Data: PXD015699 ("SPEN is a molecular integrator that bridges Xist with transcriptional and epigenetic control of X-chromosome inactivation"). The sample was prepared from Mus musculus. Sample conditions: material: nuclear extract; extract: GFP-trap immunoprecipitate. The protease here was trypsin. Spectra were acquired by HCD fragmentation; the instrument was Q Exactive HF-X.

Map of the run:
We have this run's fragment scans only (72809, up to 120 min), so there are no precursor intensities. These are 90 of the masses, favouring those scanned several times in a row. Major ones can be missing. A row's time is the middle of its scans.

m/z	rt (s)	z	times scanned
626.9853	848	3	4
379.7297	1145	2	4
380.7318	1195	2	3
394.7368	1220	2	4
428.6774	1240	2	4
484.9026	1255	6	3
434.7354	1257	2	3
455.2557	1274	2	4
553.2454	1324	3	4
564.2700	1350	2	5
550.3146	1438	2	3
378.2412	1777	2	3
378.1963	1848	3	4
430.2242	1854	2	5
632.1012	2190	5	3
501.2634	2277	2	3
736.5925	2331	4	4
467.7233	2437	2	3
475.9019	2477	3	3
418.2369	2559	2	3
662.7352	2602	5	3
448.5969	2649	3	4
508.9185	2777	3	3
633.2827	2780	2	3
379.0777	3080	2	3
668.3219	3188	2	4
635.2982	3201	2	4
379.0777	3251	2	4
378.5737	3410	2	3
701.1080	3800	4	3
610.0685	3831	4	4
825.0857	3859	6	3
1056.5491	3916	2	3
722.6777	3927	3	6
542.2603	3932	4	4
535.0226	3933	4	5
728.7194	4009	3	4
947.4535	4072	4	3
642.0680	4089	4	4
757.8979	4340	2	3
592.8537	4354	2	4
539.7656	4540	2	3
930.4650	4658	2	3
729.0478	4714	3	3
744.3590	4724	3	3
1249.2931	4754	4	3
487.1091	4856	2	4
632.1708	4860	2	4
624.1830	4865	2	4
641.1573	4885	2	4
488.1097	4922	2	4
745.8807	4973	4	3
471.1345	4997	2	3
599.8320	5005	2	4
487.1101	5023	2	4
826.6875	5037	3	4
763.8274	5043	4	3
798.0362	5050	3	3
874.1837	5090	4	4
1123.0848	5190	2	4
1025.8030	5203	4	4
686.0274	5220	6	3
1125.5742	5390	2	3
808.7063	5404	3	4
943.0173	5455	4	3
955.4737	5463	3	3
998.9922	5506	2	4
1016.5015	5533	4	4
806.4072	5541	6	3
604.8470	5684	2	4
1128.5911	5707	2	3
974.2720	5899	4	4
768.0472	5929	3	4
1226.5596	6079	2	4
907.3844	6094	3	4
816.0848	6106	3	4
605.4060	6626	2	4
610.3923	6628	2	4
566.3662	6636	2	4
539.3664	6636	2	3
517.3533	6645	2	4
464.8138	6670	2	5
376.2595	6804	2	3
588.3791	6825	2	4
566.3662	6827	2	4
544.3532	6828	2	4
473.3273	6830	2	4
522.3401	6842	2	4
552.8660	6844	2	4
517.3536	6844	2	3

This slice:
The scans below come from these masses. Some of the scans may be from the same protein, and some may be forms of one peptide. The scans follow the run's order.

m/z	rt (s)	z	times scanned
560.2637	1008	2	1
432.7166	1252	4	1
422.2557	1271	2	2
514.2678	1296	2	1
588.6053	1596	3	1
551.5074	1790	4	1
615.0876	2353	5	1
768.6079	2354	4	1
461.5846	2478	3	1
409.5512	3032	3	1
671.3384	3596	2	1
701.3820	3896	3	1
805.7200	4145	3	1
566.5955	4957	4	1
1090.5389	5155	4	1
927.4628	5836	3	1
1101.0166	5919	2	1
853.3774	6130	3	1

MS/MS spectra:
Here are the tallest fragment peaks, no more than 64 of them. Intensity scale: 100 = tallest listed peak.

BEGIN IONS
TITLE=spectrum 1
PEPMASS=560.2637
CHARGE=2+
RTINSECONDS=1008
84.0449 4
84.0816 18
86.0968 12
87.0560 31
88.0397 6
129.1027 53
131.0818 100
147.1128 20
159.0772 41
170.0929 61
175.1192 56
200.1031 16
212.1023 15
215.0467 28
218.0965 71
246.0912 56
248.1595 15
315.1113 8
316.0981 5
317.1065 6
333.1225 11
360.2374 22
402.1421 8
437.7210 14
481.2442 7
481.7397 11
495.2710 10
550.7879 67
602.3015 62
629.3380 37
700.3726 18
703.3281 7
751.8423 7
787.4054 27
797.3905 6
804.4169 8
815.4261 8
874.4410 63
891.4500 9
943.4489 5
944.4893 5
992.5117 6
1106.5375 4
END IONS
Peptide: NMSSAGPDGRK (secure)
Interpreted peaks: 84.0816 immonium K-NH3, 87.0560 a(1), 88.0397 immonium D, 129.1027 y(1)-H2O, 147.1128 y(1), 218.0965 a(2), 246.0912 b(2), 315.1113 b(3)-H2O, 316.0981 b(3)-NH3, 333.1225 b(3), 360.2374 y(3), 402.1421 b(4)-H2O, 437.7210 y(9)^2+, 629.3380 y(6), 700.3726 y(7), 787.4054 y(8), 874.4410 y(9)

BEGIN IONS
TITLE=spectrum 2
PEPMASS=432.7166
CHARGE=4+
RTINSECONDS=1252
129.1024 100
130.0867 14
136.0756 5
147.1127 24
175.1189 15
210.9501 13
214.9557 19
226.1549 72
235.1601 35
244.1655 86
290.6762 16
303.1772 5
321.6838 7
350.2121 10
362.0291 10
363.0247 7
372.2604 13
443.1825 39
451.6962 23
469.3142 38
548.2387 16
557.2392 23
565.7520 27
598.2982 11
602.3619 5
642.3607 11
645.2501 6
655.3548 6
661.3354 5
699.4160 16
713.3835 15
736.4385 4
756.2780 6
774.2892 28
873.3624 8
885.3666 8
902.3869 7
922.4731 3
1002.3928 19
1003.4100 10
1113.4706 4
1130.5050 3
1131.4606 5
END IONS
Peptide: KEEREDDIDEPKPK (secure)
Interpreted peaks: 129.1024 y(1)-H2O, 130.0867 y(1)-NH3, 147.1127 y(1), 226.1549 y(2)-H2O, 235.1601 y(4)^2+, 244.1655 y(2), 290.6762 y(5)-H2O^2+, 372.2604 y(3), 443.1825 b(7)-NH3^2+, 451.6962 b(7)^2+, 469.3142 y(4), 557.2392 b(9)-NH3^2+, 565.7520 b(9)^2+, 713.3835 y(6), 885.3666 b(7)-NH3, 902.3869 b(7), 1113.4706 b(9)-NH3, 1130.5050 b(9)

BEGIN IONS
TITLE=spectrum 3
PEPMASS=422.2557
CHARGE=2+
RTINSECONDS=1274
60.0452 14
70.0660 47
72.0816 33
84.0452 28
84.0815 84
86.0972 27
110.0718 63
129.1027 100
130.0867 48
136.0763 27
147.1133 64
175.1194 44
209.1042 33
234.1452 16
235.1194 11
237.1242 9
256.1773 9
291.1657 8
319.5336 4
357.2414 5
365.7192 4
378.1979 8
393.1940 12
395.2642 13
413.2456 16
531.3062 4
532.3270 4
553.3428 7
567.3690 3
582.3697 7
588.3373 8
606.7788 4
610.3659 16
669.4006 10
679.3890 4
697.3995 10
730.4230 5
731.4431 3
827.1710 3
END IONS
Peptide: RVPLSGSK (secure)
Interpreted peaks: 60.0452 immonium S, 70.0660 immonium P, 72.0816 immonium V, 84.0815 immonium K-NH3, 86.0972 immonium L/I, 129.1027 y(1)-H2O, 130.0867 y(1)-NH3, 147.1133 y(1), 234.1452 y(2), 256.1773 b(2), 291.1657 y(3), 378.1979 y(4), 413.2456 prec-H2O^2+, 553.3428 b(5), 582.3697 a(6), 588.3373 y(6), 610.3659 b(6), 669.4006 y(7)-H2O, 679.3890 b(7)-H2O, 697.3995 b(7)

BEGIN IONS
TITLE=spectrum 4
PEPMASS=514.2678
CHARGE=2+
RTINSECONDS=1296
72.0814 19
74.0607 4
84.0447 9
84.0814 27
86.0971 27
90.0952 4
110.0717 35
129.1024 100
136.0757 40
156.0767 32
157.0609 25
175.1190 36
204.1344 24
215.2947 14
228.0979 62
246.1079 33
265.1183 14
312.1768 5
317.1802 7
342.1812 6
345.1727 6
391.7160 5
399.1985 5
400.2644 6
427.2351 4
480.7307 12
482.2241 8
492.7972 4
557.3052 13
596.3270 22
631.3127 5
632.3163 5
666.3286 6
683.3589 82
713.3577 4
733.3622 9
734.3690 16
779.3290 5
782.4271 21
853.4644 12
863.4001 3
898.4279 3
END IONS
Peptide: SSAVSGNLHR (secure)
Interpreted peaks: 72.0814 immonium V, 86.0971 immonium L/I, 110.0717 immonium H, 157.0609 b(2)-H2O, 175.1190 y(1), 228.0979 b(3)-H2O, 246.1079 b(3), 312.1768 y(2), 317.1802 a(4), 342.1812 y(6)^2+, 345.1727 b(4), 391.7160 y(7)^2+, 427.2351 y(8)^2+, 596.3270 y(5), 666.3286 y(6)-NH3, 683.3589 y(6), 782.4271 y(7), 853.4644 y(8)

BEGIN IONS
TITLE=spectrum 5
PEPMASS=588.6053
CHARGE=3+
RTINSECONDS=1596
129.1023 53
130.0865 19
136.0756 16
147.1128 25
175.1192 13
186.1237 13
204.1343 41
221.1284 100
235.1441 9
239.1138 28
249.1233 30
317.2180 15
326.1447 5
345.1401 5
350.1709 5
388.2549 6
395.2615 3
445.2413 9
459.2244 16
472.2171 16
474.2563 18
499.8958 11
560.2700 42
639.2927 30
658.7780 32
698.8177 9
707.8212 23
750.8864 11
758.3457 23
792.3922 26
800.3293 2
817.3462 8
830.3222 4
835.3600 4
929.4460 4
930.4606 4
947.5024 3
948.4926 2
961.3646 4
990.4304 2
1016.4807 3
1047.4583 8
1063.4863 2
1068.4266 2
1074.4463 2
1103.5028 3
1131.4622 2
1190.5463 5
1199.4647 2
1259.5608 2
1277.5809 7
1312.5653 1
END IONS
Peptide: TFTHSSSSHSQEMLGK (secure)
Interpreted peaks: 129.1023 y(1)-H2O, 130.0865 y(1)-NH3, 147.1128 y(1), 186.1237 y(2)-H2O, 204.1343 y(2), 221.1284 a(2), 239.1138 int TH, 249.1233 b(2), 317.2180 y(3), 326.1447 int THS, 345.1401 int SQE, 350.1709 b(3), 472.2171 y(13)^3+, 560.2700 y(5)-NH3, 639.2927 y(12)^2+, 658.7780 b(12)^2+, 698.8177 y(13)-H2O^2+, 707.8212 y(13)^2+, 758.3457 y(14)^2+, 792.3922 y(7), 817.3462 b(8)-H2O, 835.3600 b(8), 929.4460 y(8), 1016.4807 y(9), 1190.5463 y(11), 1259.5608 y(12)-H2O, 1277.5809 y(12)

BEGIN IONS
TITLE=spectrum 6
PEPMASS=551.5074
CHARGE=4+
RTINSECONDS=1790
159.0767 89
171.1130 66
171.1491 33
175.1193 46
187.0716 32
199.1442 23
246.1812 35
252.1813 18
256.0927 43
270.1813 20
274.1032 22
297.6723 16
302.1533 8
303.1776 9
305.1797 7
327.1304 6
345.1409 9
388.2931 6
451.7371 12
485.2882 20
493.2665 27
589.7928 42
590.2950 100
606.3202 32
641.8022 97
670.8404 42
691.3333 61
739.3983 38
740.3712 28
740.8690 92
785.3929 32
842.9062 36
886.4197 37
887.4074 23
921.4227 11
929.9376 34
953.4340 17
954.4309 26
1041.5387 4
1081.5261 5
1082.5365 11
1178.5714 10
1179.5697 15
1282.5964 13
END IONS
Peptide: GTDASSDTQEAVNRHGAMEVK (secure)
Interpreted peaks: 159.0767 b(2), 246.1812 y(2), 256.0927 b(3)-H2O, 274.1032 b(3), 327.1304 b(4)-H2O, 345.1409 b(4), 606.3202 y(11)^2+, 670.8404 y(12)^2+, 785.3929 y(14)^2+, 842.9062 y(15)^2+, 886.4197 y(16)^2+, 921.4227 y(17)-NH3^2+, 929.9376 y(17)^2+

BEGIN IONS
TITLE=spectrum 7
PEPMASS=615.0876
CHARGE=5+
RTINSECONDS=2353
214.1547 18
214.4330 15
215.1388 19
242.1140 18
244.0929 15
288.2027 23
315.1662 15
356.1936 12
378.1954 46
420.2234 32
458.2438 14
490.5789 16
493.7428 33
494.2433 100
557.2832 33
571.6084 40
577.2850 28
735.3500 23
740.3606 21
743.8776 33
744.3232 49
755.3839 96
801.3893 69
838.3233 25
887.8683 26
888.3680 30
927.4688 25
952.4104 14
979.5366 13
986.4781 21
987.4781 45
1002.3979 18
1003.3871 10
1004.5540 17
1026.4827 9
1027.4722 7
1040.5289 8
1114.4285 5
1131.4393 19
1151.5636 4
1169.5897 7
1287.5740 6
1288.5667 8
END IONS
Peptide: KADGEQDEEEKDDGEVKEIATPTHWSK (probable)
Interpreted peaks: 242.1140 b(5)-H2O^2+, 244.0929 int ADG, 315.1662 b(3), 378.1954 y(6)^2+, 420.2234 y(3), 557.2832 y(4), 744.3232 b(7), 755.3839 y(6), 838.3233 b(15)^2+, 887.8683 b(16)^2+, 888.3680 b(16)^2+ M+1, 927.4688 y(8), 1002.3979 b(9), 1114.4285 b(10)-NH3, 1131.4393 b(10), 1169.5897 y(10)

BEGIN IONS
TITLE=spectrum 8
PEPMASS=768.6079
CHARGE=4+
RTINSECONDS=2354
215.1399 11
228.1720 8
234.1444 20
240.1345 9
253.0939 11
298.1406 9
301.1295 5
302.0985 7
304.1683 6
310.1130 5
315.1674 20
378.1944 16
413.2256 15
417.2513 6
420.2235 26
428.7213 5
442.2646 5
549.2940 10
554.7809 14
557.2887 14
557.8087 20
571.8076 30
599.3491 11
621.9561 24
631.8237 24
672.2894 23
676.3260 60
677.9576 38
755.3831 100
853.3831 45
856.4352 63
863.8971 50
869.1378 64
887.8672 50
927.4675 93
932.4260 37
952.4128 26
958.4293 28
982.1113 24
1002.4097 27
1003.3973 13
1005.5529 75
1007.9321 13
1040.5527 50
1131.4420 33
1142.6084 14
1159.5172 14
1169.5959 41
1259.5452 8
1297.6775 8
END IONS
Same neutral mass as scan 7, in a different charge state and at about the same time. The peaks in common include that scan's b(10), b(16)^2+, y(3), y(4), y(6), y(6)^2+, y(8) and y(10).
Peptide: KADGEQDEEEKDDGEVKEIATPTHWSK (secure)
Interpreted peaks: 228.1720 int VK, 234.1444 y(2), 298.1406 b(3)-NH3, 302.0985 int DGE, 315.1674 b(3), 378.1944 y(6)^2+, 420.2235 y(3), 428.7213 y(7)^2+, 442.2646 int KEIA, 557.2887 y(4), 677.9576 b(18)^3+, 755.3831 y(6), 856.4352 y(7), 887.8672 b(16)^2+, 927.4675 y(8), 1002.4097 b(9), 1007.9321 b(18)-NH3^2+, 1040.5527 y(9), 1131.4420 b(10), 1169.5959 y(10), 1259.5452 b(11), 1297.6775 y(11)

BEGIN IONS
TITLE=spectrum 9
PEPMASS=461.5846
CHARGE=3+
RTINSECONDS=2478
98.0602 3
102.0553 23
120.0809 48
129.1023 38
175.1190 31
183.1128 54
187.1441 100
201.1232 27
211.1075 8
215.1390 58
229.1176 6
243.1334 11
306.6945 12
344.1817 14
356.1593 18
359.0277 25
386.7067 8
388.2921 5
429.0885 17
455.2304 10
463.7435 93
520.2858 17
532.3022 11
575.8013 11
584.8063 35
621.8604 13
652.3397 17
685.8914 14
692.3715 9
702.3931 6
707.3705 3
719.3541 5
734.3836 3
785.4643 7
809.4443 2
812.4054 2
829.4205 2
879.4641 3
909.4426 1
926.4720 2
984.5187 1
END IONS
Peptide: TLELPGPSEAGRR (secure)
Interpreted peaks: 102.0553 immonium E, 175.1190 y(1), 187.1441 a(2), 215.1390 b(2), 243.1334 int LE, 344.1817 b(3), 386.7067 y(7)^2+, 455.2304 y(9)-NH3^2+, 463.7435 y(9)^2+, 520.2858 y(10)^2+, 575.8013 y(11)-H2O^2+, 584.8063 y(11)^2+, 812.4054 y(8)-NH3, 829.4205 y(8), 926.4720 y(9)

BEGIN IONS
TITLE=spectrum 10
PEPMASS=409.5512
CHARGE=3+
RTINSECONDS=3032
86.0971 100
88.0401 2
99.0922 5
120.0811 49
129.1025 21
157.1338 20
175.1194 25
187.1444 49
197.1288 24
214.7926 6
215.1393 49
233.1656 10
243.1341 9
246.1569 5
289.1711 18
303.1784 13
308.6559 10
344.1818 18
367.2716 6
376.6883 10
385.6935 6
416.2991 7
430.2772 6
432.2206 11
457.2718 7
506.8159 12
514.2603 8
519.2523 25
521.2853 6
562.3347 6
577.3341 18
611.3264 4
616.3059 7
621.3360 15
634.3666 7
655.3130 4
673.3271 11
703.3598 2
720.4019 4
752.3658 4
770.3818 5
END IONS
Against scan 9, this peptide measures about 156.10 Da lighter. The peaks in common include scan 9's b(2), b(3) and y(1). Shifted by that mass, divided by the ion's charge: that scan's y(7)^2+ to 308.6559 (y(6)^2+ here), y(8) to 673.3271 (y(7) here), y(9) to 770.3818 (y(8) here), y(9)^2+ to 385.6935 (y(8)^2+ here).
Peptide: TLELPGPSEAGR (secure)
Interpreted peaks: 86.0971 immonium L/I, 175.1194 y(1), 187.1444 a(2), 197.1288 b(2)-H2O, 215.1393 b(2), 243.1341 int LE, 303.1784 y(3), 308.6559 y(6)^2+, 344.1818 b(3), 376.6883 y(8)-H2O^2+, 385.6935 y(8)^2+, 432.2206 y(4), 519.2523 y(5), 616.3059 y(6), 655.3130 y(7)-H2O, 673.3271 y(7), 752.3658 y(8)-H2O, 770.3818 y(8)

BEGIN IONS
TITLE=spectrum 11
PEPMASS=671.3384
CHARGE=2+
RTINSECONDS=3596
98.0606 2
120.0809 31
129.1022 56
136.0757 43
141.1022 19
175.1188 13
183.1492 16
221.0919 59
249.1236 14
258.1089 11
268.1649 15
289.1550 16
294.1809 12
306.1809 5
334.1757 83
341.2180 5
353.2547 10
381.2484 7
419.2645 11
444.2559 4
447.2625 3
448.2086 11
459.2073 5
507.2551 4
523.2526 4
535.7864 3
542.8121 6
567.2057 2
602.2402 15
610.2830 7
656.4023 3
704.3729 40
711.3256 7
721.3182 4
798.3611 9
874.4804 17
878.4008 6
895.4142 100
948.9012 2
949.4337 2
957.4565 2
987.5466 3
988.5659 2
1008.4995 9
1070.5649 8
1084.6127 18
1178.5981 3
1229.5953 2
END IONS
Peptide: YGLLPSTSNDFK (secure)
Interpreted peaks: 120.0809 immonium F, 129.1022 y(1)-H2O, 136.0757 immonium Y, 221.0919 b(2), 294.1809 y(2), 306.1809 a(3), 334.1757 b(3), 381.2484 int GLLP, 419.2645 a(4), 447.2625 b(4), 448.2086 y(8)^2+, 523.2526 y(4), 602.2402 int PSTSND, 610.2830 y(5), 711.3256 y(6), 798.3611 y(7), 895.4142 y(8), 1008.4995 y(9), 1178.5981 y(11)
Likely co-fragmented peptide: EQPLGLPYPATR, 2+, precursor 671.36. Ions: 175.1188 y(1), 258.1089 b(2), 444.2559 y(4), 704.3729 y(6), 874.4804 y(8), 1084.6127 y(10)

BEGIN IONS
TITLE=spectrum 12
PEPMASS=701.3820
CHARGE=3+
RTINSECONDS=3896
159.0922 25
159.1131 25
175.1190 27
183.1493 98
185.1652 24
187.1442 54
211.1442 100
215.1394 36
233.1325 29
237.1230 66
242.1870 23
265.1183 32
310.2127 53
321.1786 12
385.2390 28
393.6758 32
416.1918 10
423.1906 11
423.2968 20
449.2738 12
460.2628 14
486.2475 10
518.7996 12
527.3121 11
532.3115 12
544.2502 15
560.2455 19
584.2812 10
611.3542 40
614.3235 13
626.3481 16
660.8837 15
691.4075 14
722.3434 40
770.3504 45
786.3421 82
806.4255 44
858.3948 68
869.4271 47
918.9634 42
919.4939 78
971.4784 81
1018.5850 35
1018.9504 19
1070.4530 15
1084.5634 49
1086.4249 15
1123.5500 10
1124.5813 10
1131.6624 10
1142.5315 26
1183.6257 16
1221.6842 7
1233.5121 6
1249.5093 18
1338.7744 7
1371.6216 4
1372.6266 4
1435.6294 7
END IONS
Peptide: TRQLDEDLLVLDELKSSK (secure)
Interpreted peaks: 321.1786 y(3), 449.2738 y(4), 460.2628 y(8)^2+, 486.2475 b(8)^2+, 614.3235 b(5), 691.4075 y(6), 806.4255 y(7), 858.3948 b(7), 919.4939 y(8), 971.4784 b(8), 1018.5850 y(9), 1084.5634 b(9), 1131.6624 y(10), 1183.6257 b(10)

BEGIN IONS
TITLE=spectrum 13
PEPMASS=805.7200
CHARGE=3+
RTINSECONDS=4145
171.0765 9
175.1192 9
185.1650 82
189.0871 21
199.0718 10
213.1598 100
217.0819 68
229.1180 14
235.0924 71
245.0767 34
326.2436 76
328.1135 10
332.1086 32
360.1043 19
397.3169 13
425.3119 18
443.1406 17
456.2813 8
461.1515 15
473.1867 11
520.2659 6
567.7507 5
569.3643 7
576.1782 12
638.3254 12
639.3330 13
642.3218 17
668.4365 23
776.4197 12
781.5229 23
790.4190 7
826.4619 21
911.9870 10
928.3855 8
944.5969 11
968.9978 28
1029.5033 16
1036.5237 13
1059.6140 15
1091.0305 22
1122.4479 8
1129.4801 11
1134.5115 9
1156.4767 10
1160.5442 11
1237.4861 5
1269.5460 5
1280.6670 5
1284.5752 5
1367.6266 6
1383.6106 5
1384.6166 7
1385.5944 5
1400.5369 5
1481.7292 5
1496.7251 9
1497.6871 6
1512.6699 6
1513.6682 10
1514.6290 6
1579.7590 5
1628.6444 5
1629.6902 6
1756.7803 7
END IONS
Peptide: VLLVKDIYDKDNYELDEDTD (secure)
Interpreted peaks: 185.1650 a(2), 213.1598 b(2), 217.0819 y(2)-H2O, 229.1180 int DI, 235.0924 y(2), 245.0767 int DE, 326.2436 b(3), 332.1086 y(3)-H2O, 360.1043 int DED, 397.3169 a(4), 425.3119 b(4), 456.2813 int LVKD, 461.1515 y(4)-H2O, 473.1867 int LDED, 576.1782 y(5)-H2O, 668.4365 b(6), 781.5229 b(7), 790.4190 b(13)^2+, 944.5969 b(8), 968.9978 b(16)^2+, 1059.6140 b(9), 1091.0305 b(18)^2+

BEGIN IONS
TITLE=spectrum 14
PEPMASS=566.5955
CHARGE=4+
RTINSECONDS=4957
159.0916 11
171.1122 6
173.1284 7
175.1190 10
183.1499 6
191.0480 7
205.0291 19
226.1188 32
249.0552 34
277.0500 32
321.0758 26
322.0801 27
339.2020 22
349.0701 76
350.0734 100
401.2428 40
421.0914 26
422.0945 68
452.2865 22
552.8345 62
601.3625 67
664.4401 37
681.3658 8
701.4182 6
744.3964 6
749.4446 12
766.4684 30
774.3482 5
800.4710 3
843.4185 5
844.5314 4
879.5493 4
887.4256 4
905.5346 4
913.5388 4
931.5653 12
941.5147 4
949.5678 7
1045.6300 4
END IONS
Peptide: VPLQLIPTSLPPQIPAGLRPR (probable)
Interpreted peaks: 175.1190 y(1), 226.1188 int PAG, 339.2020 int PLQ, 401.2428 y(11)^3+, 452.2865 int PLQL, 552.8345 y(10)^2+, 601.3625 y(11)^2+, 664.4401 b(6), 701.4182 y(13)^2+, 749.4446 y(7)-NH3, 766.4684 y(7), 800.4710 y(15)^2+, 844.5314 b(8)-H2O, 879.5493 y(8), 931.5653 b(9)-H2O, 949.5678 b(9), 1045.6300 b(10)-NH3

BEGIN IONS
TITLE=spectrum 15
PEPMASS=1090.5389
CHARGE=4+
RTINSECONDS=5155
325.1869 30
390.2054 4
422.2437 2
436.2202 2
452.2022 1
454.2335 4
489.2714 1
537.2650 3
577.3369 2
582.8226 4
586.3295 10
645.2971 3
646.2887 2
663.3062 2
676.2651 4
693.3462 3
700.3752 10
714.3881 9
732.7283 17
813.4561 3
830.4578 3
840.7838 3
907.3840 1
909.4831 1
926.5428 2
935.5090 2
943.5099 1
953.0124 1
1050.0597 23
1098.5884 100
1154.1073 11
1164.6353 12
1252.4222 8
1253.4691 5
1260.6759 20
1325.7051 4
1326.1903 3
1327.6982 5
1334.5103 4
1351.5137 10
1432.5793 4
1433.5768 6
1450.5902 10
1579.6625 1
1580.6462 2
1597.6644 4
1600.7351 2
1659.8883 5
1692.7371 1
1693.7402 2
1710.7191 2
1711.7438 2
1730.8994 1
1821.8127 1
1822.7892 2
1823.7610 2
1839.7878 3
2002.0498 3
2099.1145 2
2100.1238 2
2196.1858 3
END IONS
Peptide: FQNSSVEDDDDVVFIEPVQPPPSSAPLVADQRPITFTSSK (probable)
Interpreted peaks: 325.1869 int PVQ, 489.2714 int VFIE, 537.2650 int PPPSSA, 582.8226 y(10)^2+, 645.2971 b(6)-H2O, 646.2887 b(6)-NH3, 663.3062 b(6), 700.3752 y(20)^3+, 732.7283 y(21)^3+, 830.4578 y(15)^2+, 840.7838 y(24)^3+, 907.3840 b(8), 909.4831 y(17)^2+, 953.0124 y(18)^2+, 1050.0597 y(20)^2+, 1098.5884 y(21)^2+, 1154.1073 y(22)-NH3^2+, 1164.6353 y(10), 1260.6759 y(24)^2+, 1334.5103 b(12)-NH3, 1351.5137 b(12), 1432.5793 b(13)-H2O, 1433.5768 b(13)-NH3, 1450.5902 b(13), 1579.6625 b(14)-H2O, 1580.6462 b(14)-NH3, 1597.6644 b(14), 1659.8883 y(15), 1692.7371 b(15)-H2O, 1693.7402 b(15)-NH3, 1710.7191 b(15), 1822.7892 b(16)-NH3, 1839.7878 b(16), 2002.0498 y(19), 2099.1145 y(20), 2100.1238 y(20) M+1, 2196.1858 y(21)

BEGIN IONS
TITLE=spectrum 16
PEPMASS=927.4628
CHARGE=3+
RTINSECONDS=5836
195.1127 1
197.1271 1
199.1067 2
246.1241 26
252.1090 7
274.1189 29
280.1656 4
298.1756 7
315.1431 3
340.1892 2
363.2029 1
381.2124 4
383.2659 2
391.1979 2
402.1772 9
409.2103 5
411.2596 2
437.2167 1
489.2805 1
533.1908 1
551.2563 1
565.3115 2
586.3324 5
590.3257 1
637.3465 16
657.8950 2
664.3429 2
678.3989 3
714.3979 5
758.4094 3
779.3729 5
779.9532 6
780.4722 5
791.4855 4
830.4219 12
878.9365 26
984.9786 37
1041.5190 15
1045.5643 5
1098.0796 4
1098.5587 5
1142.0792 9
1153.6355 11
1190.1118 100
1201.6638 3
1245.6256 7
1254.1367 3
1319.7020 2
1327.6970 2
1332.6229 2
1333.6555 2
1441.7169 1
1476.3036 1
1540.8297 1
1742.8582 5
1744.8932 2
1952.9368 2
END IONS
Peptide: SWQPSILPDGSIFSRVEEDYLWR (probable)
Interpreted peaks: 246.1241 a(2), 274.1189 b(2), 280.1656 int PSI-H2O, 298.1756 int PSI, 315.1431 int WQ, 402.1772 b(3), 411.2596 int PSIL, 637.3465 y(4), 878.9365 y(14)^2+, 984.9786 y(16)^2+, 1041.5190 y(17)^2+, 1190.1118 y(20)^2+, 1245.6256 y(21)-NH3^2+, 1254.1367 y(21)^2+

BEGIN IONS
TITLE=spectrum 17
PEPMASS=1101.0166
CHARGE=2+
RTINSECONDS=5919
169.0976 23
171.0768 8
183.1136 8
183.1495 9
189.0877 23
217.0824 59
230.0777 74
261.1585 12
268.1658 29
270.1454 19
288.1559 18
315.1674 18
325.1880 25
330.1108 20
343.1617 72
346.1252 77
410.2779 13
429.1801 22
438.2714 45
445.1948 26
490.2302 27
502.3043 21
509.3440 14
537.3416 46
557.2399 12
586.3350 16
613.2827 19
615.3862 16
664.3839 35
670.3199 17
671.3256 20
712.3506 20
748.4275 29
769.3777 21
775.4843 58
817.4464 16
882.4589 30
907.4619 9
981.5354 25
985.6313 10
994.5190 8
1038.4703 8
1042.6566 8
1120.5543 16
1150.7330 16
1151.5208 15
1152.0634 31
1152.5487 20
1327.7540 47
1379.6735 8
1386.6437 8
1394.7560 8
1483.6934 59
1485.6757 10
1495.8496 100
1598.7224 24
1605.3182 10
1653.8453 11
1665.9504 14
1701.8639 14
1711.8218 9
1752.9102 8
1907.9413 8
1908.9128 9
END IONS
Peptide: DNIFIDPGYQMFEQELNK (probable)
Interpreted peaks: 230.0777 b(2), 261.1585 y(2), 315.1674 a(3), 343.1617 b(3), 490.2302 b(4), 907.4619 y(7), 1386.6437 y(11), 1483.6934 y(12), 1598.7224 y(13), 1711.8218 y(14)

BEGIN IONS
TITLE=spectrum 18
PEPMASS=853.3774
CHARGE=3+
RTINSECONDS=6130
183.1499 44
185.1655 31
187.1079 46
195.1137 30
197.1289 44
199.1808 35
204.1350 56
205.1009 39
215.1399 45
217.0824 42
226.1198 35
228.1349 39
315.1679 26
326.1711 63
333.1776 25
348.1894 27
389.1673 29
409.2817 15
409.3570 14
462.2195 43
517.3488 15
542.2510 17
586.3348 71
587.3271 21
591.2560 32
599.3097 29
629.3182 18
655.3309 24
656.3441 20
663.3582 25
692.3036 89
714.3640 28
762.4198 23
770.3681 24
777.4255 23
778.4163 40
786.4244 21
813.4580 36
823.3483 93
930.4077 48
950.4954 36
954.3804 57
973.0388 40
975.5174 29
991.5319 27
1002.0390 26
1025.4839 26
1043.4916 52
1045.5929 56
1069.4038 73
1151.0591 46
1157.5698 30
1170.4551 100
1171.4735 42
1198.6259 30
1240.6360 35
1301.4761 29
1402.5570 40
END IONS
Peptide: VSSDPLDSELLTMTDMMTEEEGK (secure)
Interpreted peaks: 187.1079 b(2), 204.1350 y(2), 315.1679 y(3)-H2O, 326.1711 int DPL, 333.1776 y(3), 389.1673 b(4), 462.2195 y(4), 591.2560 y(5), 599.3097 b(6), 655.3309 int PLDSEL, 692.3036 y(6), 823.3483 y(7), 930.4077 b(9), 954.3804 y(8), 1025.4839 b(10)-H2O, 1043.4916 b(10), 1069.4038 y(9), 1170.4551 y(10), 1402.5570 y(12)

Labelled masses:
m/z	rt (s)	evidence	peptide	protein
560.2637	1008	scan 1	NMSSAGPDGRK	Pkp2
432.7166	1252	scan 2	KEEREDDIDEPKPK	Ccar1
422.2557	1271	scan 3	RVPLSGSK	Polr1g
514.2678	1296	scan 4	SSAVSGNLHR	Pkp2
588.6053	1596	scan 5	TFTHSSSSHSQEMLGK	Zbtb44
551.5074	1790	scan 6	GTDASSDTQEAVNRHGAMEVK	Polr1g
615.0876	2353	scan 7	KADGEQDEEEKDDGEVKEIATPTHWSK	Ccar1
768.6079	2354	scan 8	KADGEQDEEEKDDGEVKEIATPTHWSK	Ccar1
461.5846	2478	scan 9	TLELPGPSEAGRR	Zbtb44
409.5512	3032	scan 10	TLELPGPSEAGR	Zbtb44
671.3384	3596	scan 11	YGLLPSTSNDFK	Zbtb10
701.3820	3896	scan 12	TRQLDEDLLVLDELKSSK	Zmym2
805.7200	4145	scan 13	VLLVKDIYDKDNYELDEDTD	Zmym2
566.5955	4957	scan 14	VPLQLIPTSLPPQIPAGLRPR	Polr1g
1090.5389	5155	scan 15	FQNSSVEDDDDVVFIEPVQPPPSSAPLVADQRPITFTSSK	Zmym2
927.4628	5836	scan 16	SWQPSILPDGSIFSRVEEDYLWR	Zmym2
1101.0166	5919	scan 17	DNIFIDPGYQMFEQELNK	Zmym2
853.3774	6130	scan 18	VSSDPLDSELLTMTDMMTEEEGK	Zmym2

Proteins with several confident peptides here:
- Scans 1 and 4: 2 peptides of Plakophilin-2 (Pkp2, Q9CQ73). These scans cover residues 70-79 and 478-488 of its 795 residues.
- Scans 2, 7 and 8: 2 peptides of Cell division cycle and apoptosis regulator protein 1 (Ccar1, Q8CH18). These scans cover residues 604-630 and 812-825 of its 1146 residues.
- Scans 3, 6 and 14: 3 peptides of DNA-directed RNA polymerase I subunit RPA34 (Polr1g, Q76KJ5). These scans cover residues 60-67, 129-149 and 182-202 of its 399 residues.
- Scans 5, 9 and 10: 3 peptides of Zinc finger and BTB domain-containing protein 44 (Zbtb44, Q8R0A2). These scans cover residues 5-20 and 253-265 of its 453 residues.
- Scans 12, 13, 15, 16, 17 and 18: 6 peptides of Zinc finger MYM-type protein 2 (Zmym2, Q9CU65). These scans cover residues 49-88, 940-962, 1084-1101, 1159-1176, 1180-1202 and 1357-1376 of its 1376 residues.